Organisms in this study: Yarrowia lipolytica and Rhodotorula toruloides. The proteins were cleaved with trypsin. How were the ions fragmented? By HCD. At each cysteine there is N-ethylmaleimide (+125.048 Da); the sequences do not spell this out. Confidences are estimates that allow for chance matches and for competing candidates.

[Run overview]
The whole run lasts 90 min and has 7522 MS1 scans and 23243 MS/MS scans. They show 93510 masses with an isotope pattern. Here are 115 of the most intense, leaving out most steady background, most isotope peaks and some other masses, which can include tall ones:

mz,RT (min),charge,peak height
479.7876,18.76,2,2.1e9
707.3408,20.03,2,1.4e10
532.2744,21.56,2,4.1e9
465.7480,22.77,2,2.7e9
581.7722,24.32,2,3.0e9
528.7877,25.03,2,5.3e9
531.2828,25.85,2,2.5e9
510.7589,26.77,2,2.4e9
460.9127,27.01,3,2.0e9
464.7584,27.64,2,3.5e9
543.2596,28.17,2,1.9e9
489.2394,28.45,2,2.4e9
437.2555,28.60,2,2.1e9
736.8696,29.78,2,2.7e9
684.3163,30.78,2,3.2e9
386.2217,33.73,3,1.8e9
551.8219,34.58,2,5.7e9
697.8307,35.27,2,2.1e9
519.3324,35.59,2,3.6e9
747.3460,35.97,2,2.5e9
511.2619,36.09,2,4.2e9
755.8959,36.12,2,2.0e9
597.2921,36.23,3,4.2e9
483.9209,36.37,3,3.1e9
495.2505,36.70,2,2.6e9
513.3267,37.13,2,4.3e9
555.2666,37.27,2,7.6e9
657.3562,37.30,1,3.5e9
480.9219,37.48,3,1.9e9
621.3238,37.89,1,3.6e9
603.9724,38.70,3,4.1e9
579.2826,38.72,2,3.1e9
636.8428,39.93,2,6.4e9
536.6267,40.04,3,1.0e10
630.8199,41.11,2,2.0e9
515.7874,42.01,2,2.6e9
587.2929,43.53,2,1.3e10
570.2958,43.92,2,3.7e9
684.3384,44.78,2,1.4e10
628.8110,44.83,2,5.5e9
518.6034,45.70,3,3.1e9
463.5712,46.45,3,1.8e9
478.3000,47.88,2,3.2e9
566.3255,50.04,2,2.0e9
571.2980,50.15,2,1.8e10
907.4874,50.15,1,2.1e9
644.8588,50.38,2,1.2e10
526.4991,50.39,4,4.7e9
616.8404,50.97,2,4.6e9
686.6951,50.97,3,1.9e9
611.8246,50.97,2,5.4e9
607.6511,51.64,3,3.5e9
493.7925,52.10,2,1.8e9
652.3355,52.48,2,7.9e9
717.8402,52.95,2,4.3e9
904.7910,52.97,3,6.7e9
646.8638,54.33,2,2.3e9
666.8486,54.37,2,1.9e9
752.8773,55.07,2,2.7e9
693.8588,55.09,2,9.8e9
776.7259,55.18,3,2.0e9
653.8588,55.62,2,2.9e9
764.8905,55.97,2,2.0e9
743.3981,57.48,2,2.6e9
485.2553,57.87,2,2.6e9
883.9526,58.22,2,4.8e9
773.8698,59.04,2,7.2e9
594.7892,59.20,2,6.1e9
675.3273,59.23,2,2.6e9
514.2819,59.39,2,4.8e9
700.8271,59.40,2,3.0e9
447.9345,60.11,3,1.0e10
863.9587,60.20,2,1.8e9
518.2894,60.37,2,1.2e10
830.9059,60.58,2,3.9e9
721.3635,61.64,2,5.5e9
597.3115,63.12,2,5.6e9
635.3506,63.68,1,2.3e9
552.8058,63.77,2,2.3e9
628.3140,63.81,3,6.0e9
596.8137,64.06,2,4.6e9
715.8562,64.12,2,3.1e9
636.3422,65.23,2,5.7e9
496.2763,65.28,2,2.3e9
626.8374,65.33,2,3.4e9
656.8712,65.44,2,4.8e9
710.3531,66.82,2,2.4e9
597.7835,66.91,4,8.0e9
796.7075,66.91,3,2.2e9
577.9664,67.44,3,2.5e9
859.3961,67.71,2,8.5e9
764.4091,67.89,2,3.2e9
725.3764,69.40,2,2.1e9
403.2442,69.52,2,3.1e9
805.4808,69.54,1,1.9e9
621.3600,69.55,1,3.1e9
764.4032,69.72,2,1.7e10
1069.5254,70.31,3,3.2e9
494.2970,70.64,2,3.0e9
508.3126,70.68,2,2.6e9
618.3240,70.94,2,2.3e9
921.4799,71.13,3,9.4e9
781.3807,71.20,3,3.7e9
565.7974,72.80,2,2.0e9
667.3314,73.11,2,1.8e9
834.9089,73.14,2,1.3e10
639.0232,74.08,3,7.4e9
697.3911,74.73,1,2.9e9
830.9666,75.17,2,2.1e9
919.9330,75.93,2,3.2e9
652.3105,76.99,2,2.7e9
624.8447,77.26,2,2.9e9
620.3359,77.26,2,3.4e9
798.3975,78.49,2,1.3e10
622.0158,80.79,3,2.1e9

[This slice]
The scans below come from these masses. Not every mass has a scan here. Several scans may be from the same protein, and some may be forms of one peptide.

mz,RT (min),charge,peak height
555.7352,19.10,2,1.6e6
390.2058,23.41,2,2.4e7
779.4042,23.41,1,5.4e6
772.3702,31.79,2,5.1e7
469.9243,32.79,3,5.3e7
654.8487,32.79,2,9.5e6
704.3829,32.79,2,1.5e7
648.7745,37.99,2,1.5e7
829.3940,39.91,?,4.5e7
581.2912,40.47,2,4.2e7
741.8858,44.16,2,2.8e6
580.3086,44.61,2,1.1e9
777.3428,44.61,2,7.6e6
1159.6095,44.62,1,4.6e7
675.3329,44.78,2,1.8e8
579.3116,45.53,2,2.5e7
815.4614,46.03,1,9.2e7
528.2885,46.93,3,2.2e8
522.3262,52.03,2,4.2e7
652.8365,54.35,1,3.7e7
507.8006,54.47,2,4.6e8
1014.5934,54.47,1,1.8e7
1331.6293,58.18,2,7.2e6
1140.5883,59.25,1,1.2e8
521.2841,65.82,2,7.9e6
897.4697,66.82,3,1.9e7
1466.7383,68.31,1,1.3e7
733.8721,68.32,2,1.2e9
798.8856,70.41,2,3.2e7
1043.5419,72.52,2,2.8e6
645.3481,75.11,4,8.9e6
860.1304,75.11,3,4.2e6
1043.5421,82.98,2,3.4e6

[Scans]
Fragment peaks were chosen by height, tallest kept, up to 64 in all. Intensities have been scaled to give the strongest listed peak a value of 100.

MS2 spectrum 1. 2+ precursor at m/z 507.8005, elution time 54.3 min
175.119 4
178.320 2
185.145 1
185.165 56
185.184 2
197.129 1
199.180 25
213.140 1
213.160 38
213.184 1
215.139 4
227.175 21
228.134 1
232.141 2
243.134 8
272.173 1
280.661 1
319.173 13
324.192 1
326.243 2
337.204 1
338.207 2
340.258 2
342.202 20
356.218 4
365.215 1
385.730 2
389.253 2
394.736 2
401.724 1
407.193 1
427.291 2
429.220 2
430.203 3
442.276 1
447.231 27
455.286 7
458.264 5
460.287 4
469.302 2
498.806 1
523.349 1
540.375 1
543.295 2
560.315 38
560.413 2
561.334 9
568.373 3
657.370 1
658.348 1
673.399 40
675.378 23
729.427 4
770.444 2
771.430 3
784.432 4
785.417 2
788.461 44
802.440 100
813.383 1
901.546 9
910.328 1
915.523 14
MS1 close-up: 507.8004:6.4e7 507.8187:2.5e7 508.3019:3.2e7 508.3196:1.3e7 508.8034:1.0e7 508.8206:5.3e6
Fragment annotation: y1 (175.119); a2 (185.165); b2 (213.160); int(LE-CO) (215.139); y2 (232.141); int(LE) (243.134); y5²⁺ (280.661); y3 (319.173); b3-H2O (324.192); y6²⁺ (337.204); int(LEL-H2O) (338.207); b3 (342.202); int(LEL) (356.218); y7²⁺ (401.724); a4 (427.291); y4-H2O (429.220); y4-NH3 (430.203); y4 (447.231); b4 (455.286); y8²⁺ (458.264); int(LELL) (469.302); a5 (540.375); y5 (560.315); b5 (568.373); y6 (673.399); y7-H2O (784.432); y7-NH3 (785.417); y7 (802.440); y8 (915.523)
Interpretation: VLELLQSGR
Probability: 99%
Likely co-fragmented peptide: ILLNTATLR [z=2] - b2 (227.175); b3 (340.258); y3 (389.253); y4 (460.287); y5 (561.334); y6 (675.378); y7 (788.461); y8 (901.546)

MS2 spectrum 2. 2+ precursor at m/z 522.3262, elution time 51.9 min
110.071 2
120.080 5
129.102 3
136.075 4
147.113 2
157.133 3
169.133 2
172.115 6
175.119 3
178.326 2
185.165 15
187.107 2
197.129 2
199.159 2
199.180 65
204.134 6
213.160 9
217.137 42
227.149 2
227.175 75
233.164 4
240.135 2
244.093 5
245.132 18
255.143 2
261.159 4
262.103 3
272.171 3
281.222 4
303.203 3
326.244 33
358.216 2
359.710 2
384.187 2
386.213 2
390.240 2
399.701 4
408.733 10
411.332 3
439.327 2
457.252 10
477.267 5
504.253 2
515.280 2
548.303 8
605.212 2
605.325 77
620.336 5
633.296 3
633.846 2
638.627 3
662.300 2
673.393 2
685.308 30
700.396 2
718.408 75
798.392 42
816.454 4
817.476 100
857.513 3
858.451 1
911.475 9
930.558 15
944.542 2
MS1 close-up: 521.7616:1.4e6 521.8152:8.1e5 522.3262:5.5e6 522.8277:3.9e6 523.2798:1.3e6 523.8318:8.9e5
Fragment annotation: y1-H2O (129.102); y1 (147.113); int(LV-CO) (185.165); y2-NH3 (187.107); a2 (199.180); y2 (204.134); int(LV) (213.160); b2 (227.175); y3 (303.203); b3 (326.244); y8²⁺ (359.710); a4 (411.332); b4 (439.327); y5 (477.267); y6 (548.303); y7 (605.325); y8-H2O (700.396); y8 (718.408); y9 (817.476); y10 (930.558)
Interpretation: ILVIGASSVGK
Probability: 99%

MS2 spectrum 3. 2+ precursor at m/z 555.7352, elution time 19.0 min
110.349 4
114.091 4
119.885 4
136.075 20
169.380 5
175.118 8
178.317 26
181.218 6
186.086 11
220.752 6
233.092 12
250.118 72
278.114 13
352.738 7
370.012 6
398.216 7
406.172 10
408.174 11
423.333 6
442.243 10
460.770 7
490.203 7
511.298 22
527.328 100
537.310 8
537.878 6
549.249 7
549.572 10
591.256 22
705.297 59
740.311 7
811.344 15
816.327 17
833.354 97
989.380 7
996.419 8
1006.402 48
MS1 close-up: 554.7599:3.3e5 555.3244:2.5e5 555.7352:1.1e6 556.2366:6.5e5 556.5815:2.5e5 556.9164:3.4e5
Fragment annotation: imm(Y) (136.075); y1 (175.118); a2 (250.118); b2 (278.114); b3 (406.172); y6-H2O²⁺ (408.174); y7-NH3²⁺ (490.203); y4 (591.256); y5 (705.297); y6-NH3 (816.327); y6 (833.354); y7 (996.419)
Interpretation: NYQNSTCR
Probability: 99%

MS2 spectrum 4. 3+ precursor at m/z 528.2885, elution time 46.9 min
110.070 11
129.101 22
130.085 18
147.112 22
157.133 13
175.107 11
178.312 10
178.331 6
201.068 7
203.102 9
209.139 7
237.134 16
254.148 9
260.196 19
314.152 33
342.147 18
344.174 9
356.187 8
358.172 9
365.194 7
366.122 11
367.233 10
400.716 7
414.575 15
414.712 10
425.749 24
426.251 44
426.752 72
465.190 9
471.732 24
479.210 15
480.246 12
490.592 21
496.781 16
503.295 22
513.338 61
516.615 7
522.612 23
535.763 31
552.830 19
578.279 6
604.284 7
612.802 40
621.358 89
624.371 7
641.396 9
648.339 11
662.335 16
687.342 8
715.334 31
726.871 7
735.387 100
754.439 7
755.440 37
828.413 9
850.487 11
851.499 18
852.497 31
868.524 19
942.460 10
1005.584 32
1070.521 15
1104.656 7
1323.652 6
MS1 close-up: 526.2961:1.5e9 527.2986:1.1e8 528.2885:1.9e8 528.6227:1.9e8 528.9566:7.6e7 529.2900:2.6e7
Fragment annotation: imm(H) (110.070); y1-H2O (129.101); y1-NH3 (130.085); y1 (147.112); int(HV-CO) (209.139); int(HV) (237.134); int(PGV) (254.148); y2 (260.196); a2 (314.152); b2 (342.147); b5²⁺ (358.172); int(HLN) (365.194); int(CH) (366.122); int(PGVL) (367.233); y11³⁺ (414.575); b6²⁺ (414.712); y8-NH3²⁺ (426.251); int(CHV) (465.190); b7²⁺ (471.732); b3 (479.210); y12³⁺ (490.592); y9²⁺ (503.295); y5 (513.338); prec-NH3³⁺ (522.612); b8²⁺ (535.763); y10²⁺ (552.830); b4 (578.279); b10-NH3²⁺ (604.284); b10²⁺ (612.802); y11²⁺ (621.358); y6-NH3 (624.371); y6 (641.396); b11²⁺ (662.335); a5 (687.342); b5 (715.334); y12-NH3²⁺ (726.871); y12²⁺ (735.387); y7 (755.440); b6 (828.413); y8-NH3 (851.499); y8 (868.524); b7 (942.460); y9 (1005.584); b8 (1070.521); y10 (1104.656); b11 (1323.652)
Interpretation: LCHVHLNQPGVLK
Probability: 99%

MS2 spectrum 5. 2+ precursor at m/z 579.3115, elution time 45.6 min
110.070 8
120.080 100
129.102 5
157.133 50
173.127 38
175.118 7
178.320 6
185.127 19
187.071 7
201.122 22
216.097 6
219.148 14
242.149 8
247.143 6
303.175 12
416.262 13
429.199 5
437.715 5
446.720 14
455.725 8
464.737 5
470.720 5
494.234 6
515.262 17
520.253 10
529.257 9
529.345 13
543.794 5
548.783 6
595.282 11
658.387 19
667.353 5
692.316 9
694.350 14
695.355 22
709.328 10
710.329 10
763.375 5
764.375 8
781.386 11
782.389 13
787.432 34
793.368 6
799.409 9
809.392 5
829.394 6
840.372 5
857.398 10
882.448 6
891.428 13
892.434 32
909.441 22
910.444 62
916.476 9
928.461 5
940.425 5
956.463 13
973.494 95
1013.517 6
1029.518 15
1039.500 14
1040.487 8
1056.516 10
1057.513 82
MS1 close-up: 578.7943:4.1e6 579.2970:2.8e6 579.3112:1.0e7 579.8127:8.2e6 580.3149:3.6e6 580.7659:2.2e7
Fragment annotation: a2 (157.133); y1 (175.118); b2 (185.127); b3 (242.149); y2 (303.175); y3 (416.262); int(LGEQ[+0.9840]) (429.199); y4 (529.345); y9²⁺ (543.794); y5 (658.387); y6 (787.432); y7 (916.476); y8-NH3 (956.463); y8 (973.494)
Interpretation: ALGEQ[+0.9840]ELIQR
Probability: 99%

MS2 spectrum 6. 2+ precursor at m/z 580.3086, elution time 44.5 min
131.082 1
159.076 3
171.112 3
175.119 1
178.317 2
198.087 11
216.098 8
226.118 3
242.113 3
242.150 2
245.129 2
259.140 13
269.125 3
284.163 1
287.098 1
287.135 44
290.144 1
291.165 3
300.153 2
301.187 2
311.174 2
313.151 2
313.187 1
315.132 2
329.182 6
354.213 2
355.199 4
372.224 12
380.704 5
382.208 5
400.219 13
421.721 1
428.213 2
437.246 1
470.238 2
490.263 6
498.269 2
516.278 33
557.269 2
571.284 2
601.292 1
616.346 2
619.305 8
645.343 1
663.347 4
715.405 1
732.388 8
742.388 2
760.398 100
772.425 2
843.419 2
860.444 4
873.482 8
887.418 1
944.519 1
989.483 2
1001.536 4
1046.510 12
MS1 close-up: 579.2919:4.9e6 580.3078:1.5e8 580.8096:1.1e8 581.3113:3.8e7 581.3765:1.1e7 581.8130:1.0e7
Fragment annotation: a2 (131.082); b2 (159.076); b3-H2O (198.087); b3 (216.098); int(PQ) (226.118); int(GAI) (242.150); int(PF) (245.129); a4 (259.140); b4-H2O (269.125); b4 (287.135); y3 (291.165); int(PQS) (313.151); int(SGAI) (329.182); a5 (372.224); y7²⁺ (380.704); b5-H2O (382.208); b5 (400.219); y8²⁺ (437.246); int(PFPQ) (470.238); y5-H2O (498.269); y5 (516.278); int(PFPQS) (557.269); y6 (663.347); y7-H2O (742.388); y7 (760.398); y8 (873.482); y9 (944.519); y10 (1001.536)
Interpretation: ASGAIPFPQSGK
Probability: 99%
Likely co-fragmented peptide: IGEQLESIDR [z=2] - b2 (171.112); y1 (175.119); y2 (290.144); b3 (300.153); b4 (428.213); y4 (490.263); y5 (619.305); y6 (732.388); y7 (860.444); y8 (989.483); y9 (1046.510)

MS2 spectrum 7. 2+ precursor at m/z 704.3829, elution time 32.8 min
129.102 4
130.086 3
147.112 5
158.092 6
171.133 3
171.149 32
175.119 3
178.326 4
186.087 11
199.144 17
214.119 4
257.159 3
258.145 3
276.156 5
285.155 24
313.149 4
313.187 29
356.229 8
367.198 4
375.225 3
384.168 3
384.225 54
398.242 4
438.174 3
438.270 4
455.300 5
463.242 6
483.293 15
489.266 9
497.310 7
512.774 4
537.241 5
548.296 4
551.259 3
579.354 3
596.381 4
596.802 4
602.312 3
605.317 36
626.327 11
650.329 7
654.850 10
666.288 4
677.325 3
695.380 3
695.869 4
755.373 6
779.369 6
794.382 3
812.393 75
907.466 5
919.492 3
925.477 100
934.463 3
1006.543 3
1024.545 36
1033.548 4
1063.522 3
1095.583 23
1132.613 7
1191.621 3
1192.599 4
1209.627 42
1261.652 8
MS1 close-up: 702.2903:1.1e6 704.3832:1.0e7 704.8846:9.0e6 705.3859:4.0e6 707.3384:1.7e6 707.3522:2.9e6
Fragment annotation: y1-H2O (129.102); y1-NH3 (130.086); y1 (147.112); int(NA-CO) (158.092); a2 (171.149); int(NA) (186.087); b2 (199.144); int(VN) (214.119); y2-H2O (258.145); y2 (276.156); int(VNA) (285.155); b3 (313.187); a4 (356.229); b4-NH3 (367.198); y3 (375.225); b4 (384.225); int(NAVL) (398.242); int(GEHN) (438.174); a5 (455.300); y8²⁺ (463.242); b5 (483.293); y4 (489.266); y9²⁺ (512.774); y10²⁺ (548.296); b6-NH3 (579.354); b6 (596.381); y11-NH3²⁺ (596.802); y11²⁺ (605.317); y5 (626.327); y12²⁺ (654.850); prec-H2O²⁺ (695.380); prec-NH3²⁺ (695.869); y6 (755.373); y7-H2O (794.382); y7 (812.393); y8-H2O (907.466); b9 (919.492); y8 (925.477); y9-H2O (1006.543); y9 (1024.545); b10 (1033.548); y10 (1095.583); b11 (1132.613); y11-H2O (1191.621); y11-NH3 (1192.599); y11 (1209.627); b12 (1261.652)
Interpretation: VVNAVLGEHNVEK
Probability: 99%

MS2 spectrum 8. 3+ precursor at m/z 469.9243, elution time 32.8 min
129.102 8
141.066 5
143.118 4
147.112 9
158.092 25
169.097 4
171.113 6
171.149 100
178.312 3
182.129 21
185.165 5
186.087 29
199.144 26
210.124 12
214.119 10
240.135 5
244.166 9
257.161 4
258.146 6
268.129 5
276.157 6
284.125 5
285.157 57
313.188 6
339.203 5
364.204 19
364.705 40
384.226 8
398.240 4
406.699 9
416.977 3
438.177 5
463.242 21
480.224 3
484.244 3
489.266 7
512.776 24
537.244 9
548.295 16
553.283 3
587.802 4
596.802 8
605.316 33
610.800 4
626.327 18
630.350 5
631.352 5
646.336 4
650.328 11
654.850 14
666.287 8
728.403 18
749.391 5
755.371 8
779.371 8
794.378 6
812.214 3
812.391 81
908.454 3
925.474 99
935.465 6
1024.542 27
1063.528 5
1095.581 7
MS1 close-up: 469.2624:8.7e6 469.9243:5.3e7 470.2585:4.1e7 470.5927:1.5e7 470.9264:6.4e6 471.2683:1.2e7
The same neutral mass as scan 7, in a different charge state and at about the same time. Shared peaks include that scan's y8, y8²⁺, y9, y9²⁺, y10, y10²⁺, y11²⁺ and y12²⁺.
Fragment annotation: y1-H2O (129.102); int(AV-CO) (143.118); y1 (147.112); int(NA-CO) (158.092); int(AV) (171.113); a2 (171.149); int(NA) (186.087); b2 (199.144); int(VN) (214.119); y2-H2O (258.146); y2 (276.157); int(VNA) (285.157); b3 (313.188); b4 (384.226); int(NAVL) (398.240); y7²⁺ (406.699); int(GEHN) (438.177); y8²⁺ (463.242); int(EHNV) (480.224); y4 (489.266); y9²⁺ (512.776); y10²⁺ (548.295); y11-NH3²⁺ (596.802); y11²⁺ (605.316); y5 (626.327); y12-NH3²⁺ (646.336); y12²⁺ (654.850); y6 (755.371); y7-H2O (794.378); y7 (812.391); y8-NH3 (908.454); y8 (925.474); y9 (1024.542); y10 (1095.581)
Interpretation: VVNAVLGEHNVEK
Probability: 99%

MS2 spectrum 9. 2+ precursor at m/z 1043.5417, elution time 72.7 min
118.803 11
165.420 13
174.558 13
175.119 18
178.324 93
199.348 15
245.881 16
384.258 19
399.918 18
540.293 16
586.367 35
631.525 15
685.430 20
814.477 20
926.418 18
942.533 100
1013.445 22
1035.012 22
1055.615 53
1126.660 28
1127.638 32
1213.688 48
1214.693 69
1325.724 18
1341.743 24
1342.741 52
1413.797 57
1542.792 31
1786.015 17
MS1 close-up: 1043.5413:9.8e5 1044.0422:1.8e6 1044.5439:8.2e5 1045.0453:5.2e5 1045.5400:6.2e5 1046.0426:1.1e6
Fragment annotation: y1 (175.119); y3-NH3 (384.258); y6 (586.367); y7 (685.430); y8 (814.477); y10 (942.533); b11-H2O (1013.445); prec-NH3²⁺ (1035.012); y11 (1055.615); y12 (1126.660); y13 (1213.688); y13 13C (1214.693); y14 (1341.743)
Interpretation: IGGSTEEAQSAIGAEVGGALIR
Probability: 90%

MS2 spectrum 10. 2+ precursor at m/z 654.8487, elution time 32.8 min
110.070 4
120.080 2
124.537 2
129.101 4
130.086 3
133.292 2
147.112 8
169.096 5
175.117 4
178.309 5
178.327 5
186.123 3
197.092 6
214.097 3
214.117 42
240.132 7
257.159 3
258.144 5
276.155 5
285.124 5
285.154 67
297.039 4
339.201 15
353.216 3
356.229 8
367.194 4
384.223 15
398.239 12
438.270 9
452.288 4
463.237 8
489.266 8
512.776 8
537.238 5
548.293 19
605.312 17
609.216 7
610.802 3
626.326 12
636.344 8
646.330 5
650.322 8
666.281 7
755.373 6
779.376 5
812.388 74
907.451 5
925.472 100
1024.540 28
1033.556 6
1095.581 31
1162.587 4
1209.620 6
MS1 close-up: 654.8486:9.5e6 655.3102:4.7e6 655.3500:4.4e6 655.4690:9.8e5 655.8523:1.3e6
Relative to scan 8, the neutral mass is about 99.07 Da lighter. The two peak together, so the shorter may have broken off the longer in the ion source. The peaks in common include that scan's y7, y8, y8²⁺, y9, y9²⁺, y10, y10²⁺ and y11²⁺. Shifted by that mass: scan 8's b3 to 214.117 (b2 here), b4 to 285.154 (b3 here).
Fragment annotation: imm(H) (110.070); y1-H2O (129.101); y1-NH3 (130.086); y1 (147.112); a2 (186.123); b2-NH3 (197.092); b2 (214.117); a3 (257.159); y2-H2O (258.144); y2 (276.155); b3 (285.154); a4 (356.229); b4-NH3 (367.194); b4 (384.223); int(NAVL) (398.239); y8²⁺ (463.237); y4 (489.266); y9²⁺ (512.776); y10²⁺ (548.293); y11²⁺ (605.312); y5 (626.326); prec-NH3²⁺ (646.330); y6 (755.373); y7 (812.388); y8-H2O (907.451); y8 (925.472); y9 (1024.540); b10 (1033.556); y10 (1095.581); b11 (1162.587); y11 (1209.620)
Interpretation: VNAVLGEHNVEK
Probability: 99%

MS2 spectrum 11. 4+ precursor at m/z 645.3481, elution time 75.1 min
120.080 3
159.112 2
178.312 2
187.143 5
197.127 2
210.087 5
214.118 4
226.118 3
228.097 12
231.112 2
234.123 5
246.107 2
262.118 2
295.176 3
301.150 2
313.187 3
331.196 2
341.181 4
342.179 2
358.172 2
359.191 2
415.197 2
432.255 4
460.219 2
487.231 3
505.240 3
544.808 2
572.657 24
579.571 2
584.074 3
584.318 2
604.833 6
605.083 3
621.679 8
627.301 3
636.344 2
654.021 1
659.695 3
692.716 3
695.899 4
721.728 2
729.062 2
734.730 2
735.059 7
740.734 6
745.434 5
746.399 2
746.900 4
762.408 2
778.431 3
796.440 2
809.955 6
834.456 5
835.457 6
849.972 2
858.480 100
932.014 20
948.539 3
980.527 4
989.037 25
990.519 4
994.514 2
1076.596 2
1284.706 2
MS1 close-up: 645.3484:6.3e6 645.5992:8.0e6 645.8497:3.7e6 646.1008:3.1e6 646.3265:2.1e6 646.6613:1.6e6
Fragment annotation: imm(F) (120.080); int(VN) (214.118); b3-H2O (228.097); int(NF-CO) (234.123); b3 (246.107); int(NF) (262.118); int(SVN) (301.150); a4 (331.196); b4-H2O (341.181); int(GSVN) (358.172); b4 (359.191); y4 (432.255); y15³⁺ (572.657); y21⁴⁺ (584.074); y16³⁺ (621.679); y17³⁺ (659.695); y18³⁺ (692.716); y12²⁺ (695.899); y19³⁺ (721.728); y20³⁺ (740.734); y13²⁺ (745.434); y21³⁺ (778.431); y14²⁺ (809.955); y15-NH3²⁺ (849.972); y15²⁺ (858.480); y16²⁺ (932.014); y17-NH3²⁺ (980.527); y17²⁺ (989.037)
Interpretation: GSTIGSVNFPEVNLRPILHDGTVR
Probability: 90%

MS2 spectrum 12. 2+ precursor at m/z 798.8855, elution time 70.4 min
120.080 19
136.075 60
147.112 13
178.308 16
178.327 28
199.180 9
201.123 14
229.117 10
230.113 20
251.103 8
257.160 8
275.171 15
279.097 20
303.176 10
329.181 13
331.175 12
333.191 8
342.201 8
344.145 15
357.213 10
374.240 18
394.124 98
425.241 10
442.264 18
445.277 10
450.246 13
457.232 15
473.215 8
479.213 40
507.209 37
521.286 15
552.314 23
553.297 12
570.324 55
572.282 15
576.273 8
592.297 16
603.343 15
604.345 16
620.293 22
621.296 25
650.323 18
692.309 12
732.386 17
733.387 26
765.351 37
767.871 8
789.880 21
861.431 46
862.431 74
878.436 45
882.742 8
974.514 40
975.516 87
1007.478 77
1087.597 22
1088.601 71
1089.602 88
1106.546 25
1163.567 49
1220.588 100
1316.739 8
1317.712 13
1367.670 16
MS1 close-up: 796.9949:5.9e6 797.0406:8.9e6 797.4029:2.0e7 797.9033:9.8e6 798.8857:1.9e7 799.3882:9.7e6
Fragment annotation: imm(F) (120.080); b3 (230.113); y3 (303.176); int(VEL) (342.201); y4 (450.246); int(VELD) (457.232); b6-H2O (473.215); y5 (521.286); b7-H2O (572.282); y6 (650.323); y7 (765.351); prec-H2O²⁺ (789.880); y8 (878.436); y9 (1007.478); y10 (1106.546); y11 (1163.567); y12 (1220.588)
Interpretation: AGTFGGVELDEAFAGR
Probability: 99%
Likely co-fragmented peptide: YDDILIEESAAVQK [z=2] - y1 (147.112); y2 (275.171); b2 (279.097); y3 (374.240); b3 (394.124); y4 (445.277); b4 (507.209); y6 (603.343); b5 (620.293); y7 (732.386); y8 (861.431); y9 (974.514); y10 (1087.597)

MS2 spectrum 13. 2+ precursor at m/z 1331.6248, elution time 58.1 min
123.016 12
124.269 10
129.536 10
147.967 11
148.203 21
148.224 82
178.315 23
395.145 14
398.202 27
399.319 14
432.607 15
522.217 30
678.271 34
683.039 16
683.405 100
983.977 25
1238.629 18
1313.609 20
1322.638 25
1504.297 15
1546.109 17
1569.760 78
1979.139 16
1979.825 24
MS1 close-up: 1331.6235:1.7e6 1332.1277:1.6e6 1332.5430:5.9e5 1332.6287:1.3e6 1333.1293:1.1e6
Fragment annotation: int(PTAQ) (398.202); b4 (522.217); b6-H2O (678.271); y6 (683.405); y18²⁺ (983.977); y11 (1238.629); y14 (1569.760); b18 (1979.825)
Interpretation: [+42.0106]-SYQTSSPTAQPSFGHMTEPPQTLK
Probability: 60%

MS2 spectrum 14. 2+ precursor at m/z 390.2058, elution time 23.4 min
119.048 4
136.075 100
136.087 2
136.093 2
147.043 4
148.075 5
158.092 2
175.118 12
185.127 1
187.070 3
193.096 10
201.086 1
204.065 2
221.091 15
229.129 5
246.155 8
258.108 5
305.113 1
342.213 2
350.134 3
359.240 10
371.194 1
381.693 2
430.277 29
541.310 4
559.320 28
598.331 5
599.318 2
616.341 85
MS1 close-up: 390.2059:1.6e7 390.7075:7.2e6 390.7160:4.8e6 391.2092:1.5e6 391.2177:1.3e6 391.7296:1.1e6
Fragment annotation: imm(Y) (136.075); y1-NH3 (158.092); y1 (175.118); int(AL) (185.127); int(GE) (187.070); a2 (193.096); int(EA) (201.086); b2 (221.091); y2-NH3 (229.129); y2 (246.155); int(GEA) (258.108); y3-NH3 (342.213); b3 (350.134); y3 (359.240); int(GEAL) (371.194); prec-NH3²⁺ (381.693); y4 (430.277); y5-H2O (541.310); y5 (559.320); y6-H2O (598.331); y6-NH3 (599.318); y6 (616.341)
Interpretation: YGEALAR
Probability: 99%

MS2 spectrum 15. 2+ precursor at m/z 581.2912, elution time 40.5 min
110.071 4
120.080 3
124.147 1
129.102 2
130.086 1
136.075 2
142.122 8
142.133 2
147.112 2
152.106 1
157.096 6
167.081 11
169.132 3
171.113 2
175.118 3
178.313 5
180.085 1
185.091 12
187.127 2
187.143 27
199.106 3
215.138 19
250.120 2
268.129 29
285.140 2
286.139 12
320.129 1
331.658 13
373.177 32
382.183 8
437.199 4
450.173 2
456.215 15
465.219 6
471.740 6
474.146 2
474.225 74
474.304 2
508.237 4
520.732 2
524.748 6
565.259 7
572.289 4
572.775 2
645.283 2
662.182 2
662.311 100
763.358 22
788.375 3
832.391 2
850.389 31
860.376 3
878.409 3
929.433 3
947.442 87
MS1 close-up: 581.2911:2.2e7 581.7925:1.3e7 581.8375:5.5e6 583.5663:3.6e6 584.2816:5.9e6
Fragment annotation: int(PS-CO) (157.096); int(PS-H2O) (167.081); int(TP-CO) (171.113); y1 (175.118); int(PS) (185.091); a2 (187.143); int(TP) (199.106); b2 (215.138); int(TPS-H2O) (268.129); int(TPS) (286.139); y6²⁺ (331.658); y7-H2O²⁺ (373.177); y7²⁺ (382.183); y3 (437.199); y9-H2O²⁺ (465.219); y9²⁺ (474.225); y4 (508.237); y10²⁺ (524.748); y5 (565.259); prec-H2O²⁺ (572.289); prec-NH3²⁺ (572.775); y6-NH3 (645.283); y6 (662.311); y7 (763.358); y8 (850.389); y9-H2O (929.433); y9 (947.442)
Interpretation: ITPSTPGAMMR
Probability: 99%

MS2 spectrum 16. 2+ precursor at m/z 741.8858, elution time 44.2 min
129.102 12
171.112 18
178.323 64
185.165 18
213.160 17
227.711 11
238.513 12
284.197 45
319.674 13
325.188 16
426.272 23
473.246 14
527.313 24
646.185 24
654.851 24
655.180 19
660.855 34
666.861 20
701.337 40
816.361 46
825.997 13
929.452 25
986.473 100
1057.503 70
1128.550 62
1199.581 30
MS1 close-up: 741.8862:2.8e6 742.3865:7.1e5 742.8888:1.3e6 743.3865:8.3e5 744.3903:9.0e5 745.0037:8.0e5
Fragment annotation: b2 (171.112); int(VL-CO) (185.165); int(VL) (213.160); b3 (284.197); b5 (426.272); y4 (473.246); y7 (701.337); y8 (816.361); y9 (929.452); y10 (986.473); y11 (1057.503); y12 (1128.550); y13 (1199.581)
Interpretation: AVLAAAGLDGGNSPNR
Probability: 99%

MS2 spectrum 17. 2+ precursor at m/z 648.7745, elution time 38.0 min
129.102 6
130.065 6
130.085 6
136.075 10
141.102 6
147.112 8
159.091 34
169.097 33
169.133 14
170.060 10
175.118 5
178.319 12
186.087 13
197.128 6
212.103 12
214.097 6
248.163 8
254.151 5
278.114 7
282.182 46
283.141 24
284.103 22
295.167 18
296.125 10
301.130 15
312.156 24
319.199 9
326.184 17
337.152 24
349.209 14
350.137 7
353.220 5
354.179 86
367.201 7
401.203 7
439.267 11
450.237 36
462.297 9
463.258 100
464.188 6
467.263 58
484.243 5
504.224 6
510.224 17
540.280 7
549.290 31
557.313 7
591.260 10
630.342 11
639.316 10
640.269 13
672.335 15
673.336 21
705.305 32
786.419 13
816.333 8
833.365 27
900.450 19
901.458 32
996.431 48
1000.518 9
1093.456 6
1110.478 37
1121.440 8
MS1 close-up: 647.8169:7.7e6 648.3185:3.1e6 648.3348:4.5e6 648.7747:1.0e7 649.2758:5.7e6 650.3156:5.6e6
Relative to scan 3, this peptide measures about 186.08 Da heavier. Shared peaks include that scan's y1, y4, y5, y6 and y7. Shifted by that mass: scan 3's b2 to 464.188 (b3 here).
Fragment annotation: imm(Y) (136.075); imm(W) (159.091); y1 (175.118); b2-NH3 (284.103); b2 (301.130); b3 (464.188); y3 (504.224); y4 (591.260); prec-NH3²⁺ (640.269); y5 (705.305); y6-NH3 (816.333); y6 (833.365); y7 (996.431); y8-NH3 (1093.456); y8 (1110.478)
Interpretation: WNYQNSTCR
Probability: 99%

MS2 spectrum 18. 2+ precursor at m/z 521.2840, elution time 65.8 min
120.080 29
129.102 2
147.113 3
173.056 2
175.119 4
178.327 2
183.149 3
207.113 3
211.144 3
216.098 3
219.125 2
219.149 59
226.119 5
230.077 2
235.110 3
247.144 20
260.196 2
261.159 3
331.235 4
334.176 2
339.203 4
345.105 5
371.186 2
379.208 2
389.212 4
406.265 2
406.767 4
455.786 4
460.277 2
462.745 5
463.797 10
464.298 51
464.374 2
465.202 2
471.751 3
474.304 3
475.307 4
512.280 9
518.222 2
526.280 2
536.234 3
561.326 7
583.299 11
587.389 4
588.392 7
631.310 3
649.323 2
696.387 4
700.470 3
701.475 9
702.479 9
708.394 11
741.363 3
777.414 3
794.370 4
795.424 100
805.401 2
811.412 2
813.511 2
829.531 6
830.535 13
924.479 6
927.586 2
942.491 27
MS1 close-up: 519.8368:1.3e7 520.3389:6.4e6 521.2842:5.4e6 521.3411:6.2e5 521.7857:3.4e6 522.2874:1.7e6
Fragment annotation: imm(F) (120.080); y1-H2O (129.102); y1 (147.113); int(FS-CO) (207.113); a2 (219.149); int(FS) (235.110); b2 (247.144); y2 (260.196); y3 (331.235); b3 (334.176); y7-H2O²⁺ (389.212); y4 (460.277); y8-H2O²⁺ (462.745); int(SFTE) (465.202); y8²⁺ (471.751); prec-H2O²⁺ (512.280); y5 (561.326); y6 (708.394); y7-H2O (777.414); y7 (795.424); y8-H2O (924.479); y8 (942.491)
Interpretation: VFSFTEALK
Probability: 99%
Likely co-fragmented peptide: LPQIITVVR [z=2] - y1 (175.119); b2 (211.144); b3 (339.203); y4 (474.304); y5 (587.389); y6 (700.470)

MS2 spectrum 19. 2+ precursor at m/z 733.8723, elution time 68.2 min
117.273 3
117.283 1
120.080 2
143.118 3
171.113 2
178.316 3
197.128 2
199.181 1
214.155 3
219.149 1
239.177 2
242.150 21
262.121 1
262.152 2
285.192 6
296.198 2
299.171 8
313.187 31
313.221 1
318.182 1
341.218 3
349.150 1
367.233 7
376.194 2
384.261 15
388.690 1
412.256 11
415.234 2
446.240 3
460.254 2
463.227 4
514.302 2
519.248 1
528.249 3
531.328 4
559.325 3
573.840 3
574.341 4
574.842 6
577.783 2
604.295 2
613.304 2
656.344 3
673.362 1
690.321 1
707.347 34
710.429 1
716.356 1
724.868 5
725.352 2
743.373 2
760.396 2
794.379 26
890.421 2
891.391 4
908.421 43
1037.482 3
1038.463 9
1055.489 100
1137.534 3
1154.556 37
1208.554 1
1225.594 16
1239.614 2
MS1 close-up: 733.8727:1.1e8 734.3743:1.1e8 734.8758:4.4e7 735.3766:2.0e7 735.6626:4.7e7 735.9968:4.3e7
Fragment annotation: imm(F) (120.080); int(GI-CO) (143.118); int(GI) (171.113); a3 (214.155); b3 (242.150); int(FN) (262.121); y2 (262.152); a4 (285.192); b4 (313.187); int(AVF) (318.182); int(GIAV) (341.218); int(FNS) (349.150); y3 (376.194); a5 (384.261); y7-H2O²⁺ (388.690); b5 (412.256); y4 (463.227); y9-H2O²⁺ (519.248); y9²⁺ (528.249); a6 (531.328); b6 (559.325); y10²⁺ (577.783); y11-H2O²⁺ (604.295); y11²⁺ (613.304); b7-NH3 (656.344); b7 (673.362); y6-NH3 (690.321); y6 (707.347); prec-H2O²⁺ (724.868); b8-NH3 (743.373); b8 (760.396); y7 (794.379); y8-NH3 (891.391); y8 (908.421); y9-H2O (1037.482); y9-NH3 (1038.463); y9 (1055.489); y10-NH3 (1137.534); y10 (1154.556); y11 (1225.594)
Interpretation: AGIAVFNSPFSNSR
Probability: 99%

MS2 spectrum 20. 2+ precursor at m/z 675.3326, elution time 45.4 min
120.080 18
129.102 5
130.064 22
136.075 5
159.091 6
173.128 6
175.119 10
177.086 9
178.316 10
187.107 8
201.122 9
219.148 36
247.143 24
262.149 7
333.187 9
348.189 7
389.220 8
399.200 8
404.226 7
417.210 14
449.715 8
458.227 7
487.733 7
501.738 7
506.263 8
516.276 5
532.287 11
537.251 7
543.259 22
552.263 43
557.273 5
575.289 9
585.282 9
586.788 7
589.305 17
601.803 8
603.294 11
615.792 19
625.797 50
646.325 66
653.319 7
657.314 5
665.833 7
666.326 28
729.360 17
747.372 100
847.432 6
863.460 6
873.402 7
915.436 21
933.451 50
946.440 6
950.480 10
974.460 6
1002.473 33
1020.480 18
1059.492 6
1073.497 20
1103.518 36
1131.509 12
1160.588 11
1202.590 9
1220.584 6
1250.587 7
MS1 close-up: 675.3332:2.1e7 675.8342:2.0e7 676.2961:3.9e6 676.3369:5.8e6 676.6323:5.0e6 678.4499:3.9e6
Fragment annotation: imm(F) (120.080); imm(W) (159.091); y1 (175.119); a2 (219.148); b2 (247.143); y2 (262.149); y3 (333.187); b3 (348.189); a4 (389.220); b4-H2O (399.200); y4 (404.226); b4 (417.210); y11²⁺ (501.738); y6 (532.287); y12-H2O²⁺ (543.259); y12²⁺ (552.263); b5-H2O (585.282); y7 (589.305); b5 (603.294); y13²⁺ (625.797); y8 (646.325); prec-H2O²⁺ (666.326); y9-H2O (729.360); y9 (747.372); y10-H2O (915.436); y10 (933.451); b10 (946.440); y11 (1002.473); y12 (1103.518); y13 (1250.587)
Interpretation: VFTS[-18.0106]WTGGGAAASR
Probability: 80%
Close rivals: VFT[-18.0106]SWTGGGAAASR (10%)
Localization is not certain.

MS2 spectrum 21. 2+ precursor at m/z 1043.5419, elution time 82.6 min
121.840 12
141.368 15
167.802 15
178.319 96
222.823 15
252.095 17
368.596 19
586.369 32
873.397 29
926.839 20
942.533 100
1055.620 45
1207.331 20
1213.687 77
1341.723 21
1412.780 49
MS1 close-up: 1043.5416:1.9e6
The same precursor as scan 9, but 10 min later. Shared peaks include that scan's y6, y10, y11 and y13.
Fragment annotation: y6 (586.369); b9 (873.397); y10 (942.533); y11 (1055.620); y13 (1213.687); y15 (1412.780)
Interpretation: IGGSTEEAQSAIGAEVGGALIR
Probability: 90%

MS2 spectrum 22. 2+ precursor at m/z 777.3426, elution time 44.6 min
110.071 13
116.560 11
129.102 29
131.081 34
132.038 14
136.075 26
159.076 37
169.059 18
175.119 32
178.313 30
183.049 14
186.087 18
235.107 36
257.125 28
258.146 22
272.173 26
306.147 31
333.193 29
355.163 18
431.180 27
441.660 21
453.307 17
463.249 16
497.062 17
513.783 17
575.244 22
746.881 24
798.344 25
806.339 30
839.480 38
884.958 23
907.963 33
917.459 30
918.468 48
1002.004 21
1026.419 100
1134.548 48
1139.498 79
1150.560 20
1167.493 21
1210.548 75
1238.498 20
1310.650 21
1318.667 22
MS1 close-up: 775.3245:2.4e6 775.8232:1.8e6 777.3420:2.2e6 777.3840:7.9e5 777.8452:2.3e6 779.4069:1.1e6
Fragment annotation: y1-H2O (129.102); a2 (131.081); imm(Y) (136.075); b2 (159.076); int(AGQ) (257.125); y2-H2O (258.146); y6 (798.344); y7 (1026.419); y8 (1139.498); y9 (1210.548)
Interpretation: SAGQALCETYEEK
Probability: 90%

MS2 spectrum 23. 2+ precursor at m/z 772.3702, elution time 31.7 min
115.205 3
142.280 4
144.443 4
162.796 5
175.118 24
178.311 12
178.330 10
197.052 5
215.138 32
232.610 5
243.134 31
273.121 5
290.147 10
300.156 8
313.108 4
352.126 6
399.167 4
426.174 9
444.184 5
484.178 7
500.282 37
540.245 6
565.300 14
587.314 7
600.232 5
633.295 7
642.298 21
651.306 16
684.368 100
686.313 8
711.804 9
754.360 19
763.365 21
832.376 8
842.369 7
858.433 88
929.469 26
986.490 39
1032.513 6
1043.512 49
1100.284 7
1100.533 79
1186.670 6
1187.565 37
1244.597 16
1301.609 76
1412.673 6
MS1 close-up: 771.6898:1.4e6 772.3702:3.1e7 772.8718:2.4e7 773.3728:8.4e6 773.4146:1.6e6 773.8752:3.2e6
Fragment annotation: y1 (175.118); a2 (215.138); b2 (243.134); y2-NH3 (273.121); y2 (290.147); b3 (300.156); y4 (500.282); b7-H2O (540.245); y5 (587.314); y15-H2O²⁺ (642.298); y15²⁺ (651.306); y6 (684.368); b9 (686.313); prec-H2O²⁺ (763.365); b11-H2O (842.369); y8 (858.433); y9 (929.469); y10 (986.490); y11 (1043.512); y12 (1100.533); y13 (1187.565); y14 (1244.597); y15 (1301.609)
Interpretation: LEGGSGGGASSPSPLDR
Probability: 99%

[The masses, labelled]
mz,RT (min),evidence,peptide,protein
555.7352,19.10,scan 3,NYQNSTCR,"Protease 1 (P15636) of Achromobacter lyticus, a contaminant"
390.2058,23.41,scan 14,YGEALAR,BRO domain-containing protein 1 (A0A0K3CJJ8)
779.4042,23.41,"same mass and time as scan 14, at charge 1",YGEALAR,BRO domain-containing protein 1 (A0A0K3CJJ8)
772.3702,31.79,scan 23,LEGGSGGGASSPSPLDR,BRO domain-containing protein 1 (A0A0K3CJJ8)
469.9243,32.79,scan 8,VVNAVLGEHNVEK,BY PROTMAP: gi|472588379|gb|EMS25851.1| D-3-phosphoglycerate dehydrogenase [Rhodosporidium toruloides NP11] gi|647396169|emb|CDR38192.1| RHTO0S03e05512g1_1 [Rhodosporidium toruloides] (A0A0K3C567)
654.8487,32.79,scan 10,VNAVLGEHNVEK,BY PROTMAP: gi|472588379|gb|EMS25851.1| D-3-phosphoglycerate dehydrogenase [Rhodosporidium toruloides NP11] gi|647396169|emb|CDR38192.1| RHTO0S03e05512g1_1 [Rhodosporidium toruloides] (A0A0K3C567)
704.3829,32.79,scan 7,VVNAVLGEHNVEK,BY PROTMAP: gi|472588379|gb|EMS25851.1| D-3-phosphoglycerate dehydrogenase [Rhodosporidium toruloides NP11] gi|647396169|emb|CDR38192.1| RHTO0S03e05512g1_1 [Rhodosporidium toruloides] (A0A0K3C567)
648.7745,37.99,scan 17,WNYQNSTCR,"Protease 1 (P15636) of Achromobacter lyticus, a contaminant"
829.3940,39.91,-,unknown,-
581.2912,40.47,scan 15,ITPSTPGAMMR,FGENESH: predicted gene_2.1 protein (A0A0K3CCS8)
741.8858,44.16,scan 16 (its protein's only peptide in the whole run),AVLAAAGLDGGNSPNR,Uncharacterized protein (A0A2T0A5W9) (rests on one peptide)
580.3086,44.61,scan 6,ASGAIPFPQSGK,BY PROTMAP: gi|472588379|gb|EMS25851.1| D-3-phosphoglycerate dehydrogenase [Rhodosporidium toruloides NP11] gi|647396169|emb|CDR38192.1| RHTO0S03e05512g1_1 [Rhodosporidium toruloides] (A0A0K3C567)
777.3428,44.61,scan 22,SAGQALCETYEEK,FGENESH: predicted gene_2.1 protein (A0A0K3CCS8)
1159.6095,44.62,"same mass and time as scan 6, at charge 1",ASGAIPFPQSGK,BY PROTMAP: gi|472588379|gb|EMS25851.1| D-3-phosphoglycerate dehydrogenase [Rhodosporidium toruloides NP11] gi|647396169|emb|CDR38192.1| RHTO0S03e05512g1_1 [Rhodosporidium toruloides] (A0A0K3C567)
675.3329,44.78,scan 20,VFTS[-18.0106]WTGGGAAASR (site uncertain),"Protease 1 (P15636) of Achromobacter lyticus, a contaminant"
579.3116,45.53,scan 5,ALGEQ[+0.9840]ELIQR,BY PROTMAP: gi|472588379|gb|EMS25851.1| D-3-phosphoglycerate dehydrogenase [Rhodosporidium toruloides NP11] gi|647396169|emb|CDR38192.1| RHTO0S03e05512g1_1 [Rhodosporidium toruloides] (A0A0K3C567)
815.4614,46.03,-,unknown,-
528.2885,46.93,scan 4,LCHVHLNQPGVLK,BY PROTMAP: gi|472588379|gb|EMS25851.1| D-3-phosphoglycerate dehydrogenase [Rhodosporidium toruloides NP11] gi|647396169|emb|CDR38192.1| RHTO0S03e05512g1_1 [Rhodosporidium toruloides] (A0A0K3C567)
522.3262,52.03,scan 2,ILVIGASSVGK,Ras-related protein Rab-18 (A0A2T0A4D9)
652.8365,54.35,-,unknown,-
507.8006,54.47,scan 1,VLELLQSGR,Obg-like ATPase homolog (A0A0K3CMQ5)
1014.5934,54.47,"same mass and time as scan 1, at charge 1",VLELLQSGR,Obg-like ATPase homolog (A0A0K3CMQ5)
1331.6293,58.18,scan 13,[+42.0106]-SYQTSSPTAQPSFGHMTEPPQTLK (uncertain),"Ras-related protein Rab-18 (A0A2T0A4D9), if the peptide is right"
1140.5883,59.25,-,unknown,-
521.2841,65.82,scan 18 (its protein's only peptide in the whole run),VFSFTEALK,Protein-serine/threonine kinase (A0A2T0A387) (rests on one peptide)
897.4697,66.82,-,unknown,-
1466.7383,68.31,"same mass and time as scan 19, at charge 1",AGIAVFNSPFSNSR,BY PROTMAP: gi|472588379|gb|EMS25851.1| D-3-phosphoglycerate dehydrogenase [Rhodosporidium toruloides NP11] gi|647396169|emb|CDR38192.1| RHTO0S03e05512g1_1 [Rhodosporidium toruloides] (A0A0K3C567)
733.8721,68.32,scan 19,AGIAVFNSPFSNSR,BY PROTMAP: gi|472588379|gb|EMS25851.1| D-3-phosphoglycerate dehydrogenase [Rhodosporidium toruloides NP11] gi|647396169|emb|CDR38192.1| RHTO0S03e05512g1_1 [Rhodosporidium toruloides] (A0A0K3C567)
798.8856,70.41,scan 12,AGTFGGVELDEAFAGR,FGENESH: predicted gene_2.1 protein (A0A0K3CCS8)
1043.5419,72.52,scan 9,IGGSTEEAQSAIGAEVGGALIR,BY PROTMAP: gi|472588379|gb|EMS25851.1| D-3-phosphoglycerate dehydrogenase [Rhodosporidium toruloides NP11] gi|647396169|emb|CDR38192.1| RHTO0S03e05512g1_1 [Rhodosporidium toruloides] (A0A0K3C567)
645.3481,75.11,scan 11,GSTIGSVNFPEVNLRPILHDGTVR,BY PROTMAP: gi|472588379|gb|EMS25851.1| D-3-phosphoglycerate dehydrogenase [Rhodosporidium toruloides NP11] gi|647396169|emb|CDR38192.1| RHTO0S03e05512g1_1 [Rhodosporidium toruloides] (A0A0K3C567)
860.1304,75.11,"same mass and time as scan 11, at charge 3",GSTIGSVNFPEVNLRPILHDGTVR,BY PROTMAP: gi|472588379|gb|EMS25851.1| D-3-phosphoglycerate dehydrogenase [Rhodosporidium toruloides NP11] gi|647396169|emb|CDR38192.1| RHTO0S03e05512g1_1 [Rhodosporidium toruloides] (A0A0K3C567)
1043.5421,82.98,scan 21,IGGSTEEAQSAIGAEVGGALIR,BY PROTMAP: gi|472588379|gb|EMS25851.1| D-3-phosphoglycerate dehydrogenase [Rhodosporidium toruloides NP11] gi|647396169|emb|CDR38192.1| RHTO0S03e05512g1_1 [Rhodosporidium toruloides] (A0A0K3C567)

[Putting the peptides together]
- Scans 3, 17 and 20: 3 peptides of Protease 1 (P15636, Achromobacter lyticus), a common contaminant. These scans cover residues 278-286 and 435-448 of its 653 residues.
- Scans 4, 5, 6, 7, 8, 9, 10, 11, 19 and 21: 8 peptides of BY PROTMAP: gi|472588379|gb|EMS25851.1| D-3-phosphoglycerate dehydrogenase [Rhodosporidium toruloides NP11] gi|647396169|emb|CDR38192.1| RHTO0S03e05512g1_1 [Rhodosporidium toruloides] (FGENESH: predicted gene_1.640, A0A0K3C567). These scans cover residues 51-62, 103-112, 161-174, 364-385 and 390-439 of its 483 residues.
- Scans 12, 15 and 22: 3 peptides of FGENESH: predicted gene_2.1 protein (FGENESH: predicted gene_2.1, A0A0K3CCS8). These scans cover residues 192-207, 383-393 and 598-610 of its 1085 residues.
- Scans 14 and 23: 2 peptides of BRO domain-containing protein 1 (FGENESH: predicted gene_11.201, A0A0K3CJJ8). These scans cover residues 259-265 and 763-779 of its 965 residues.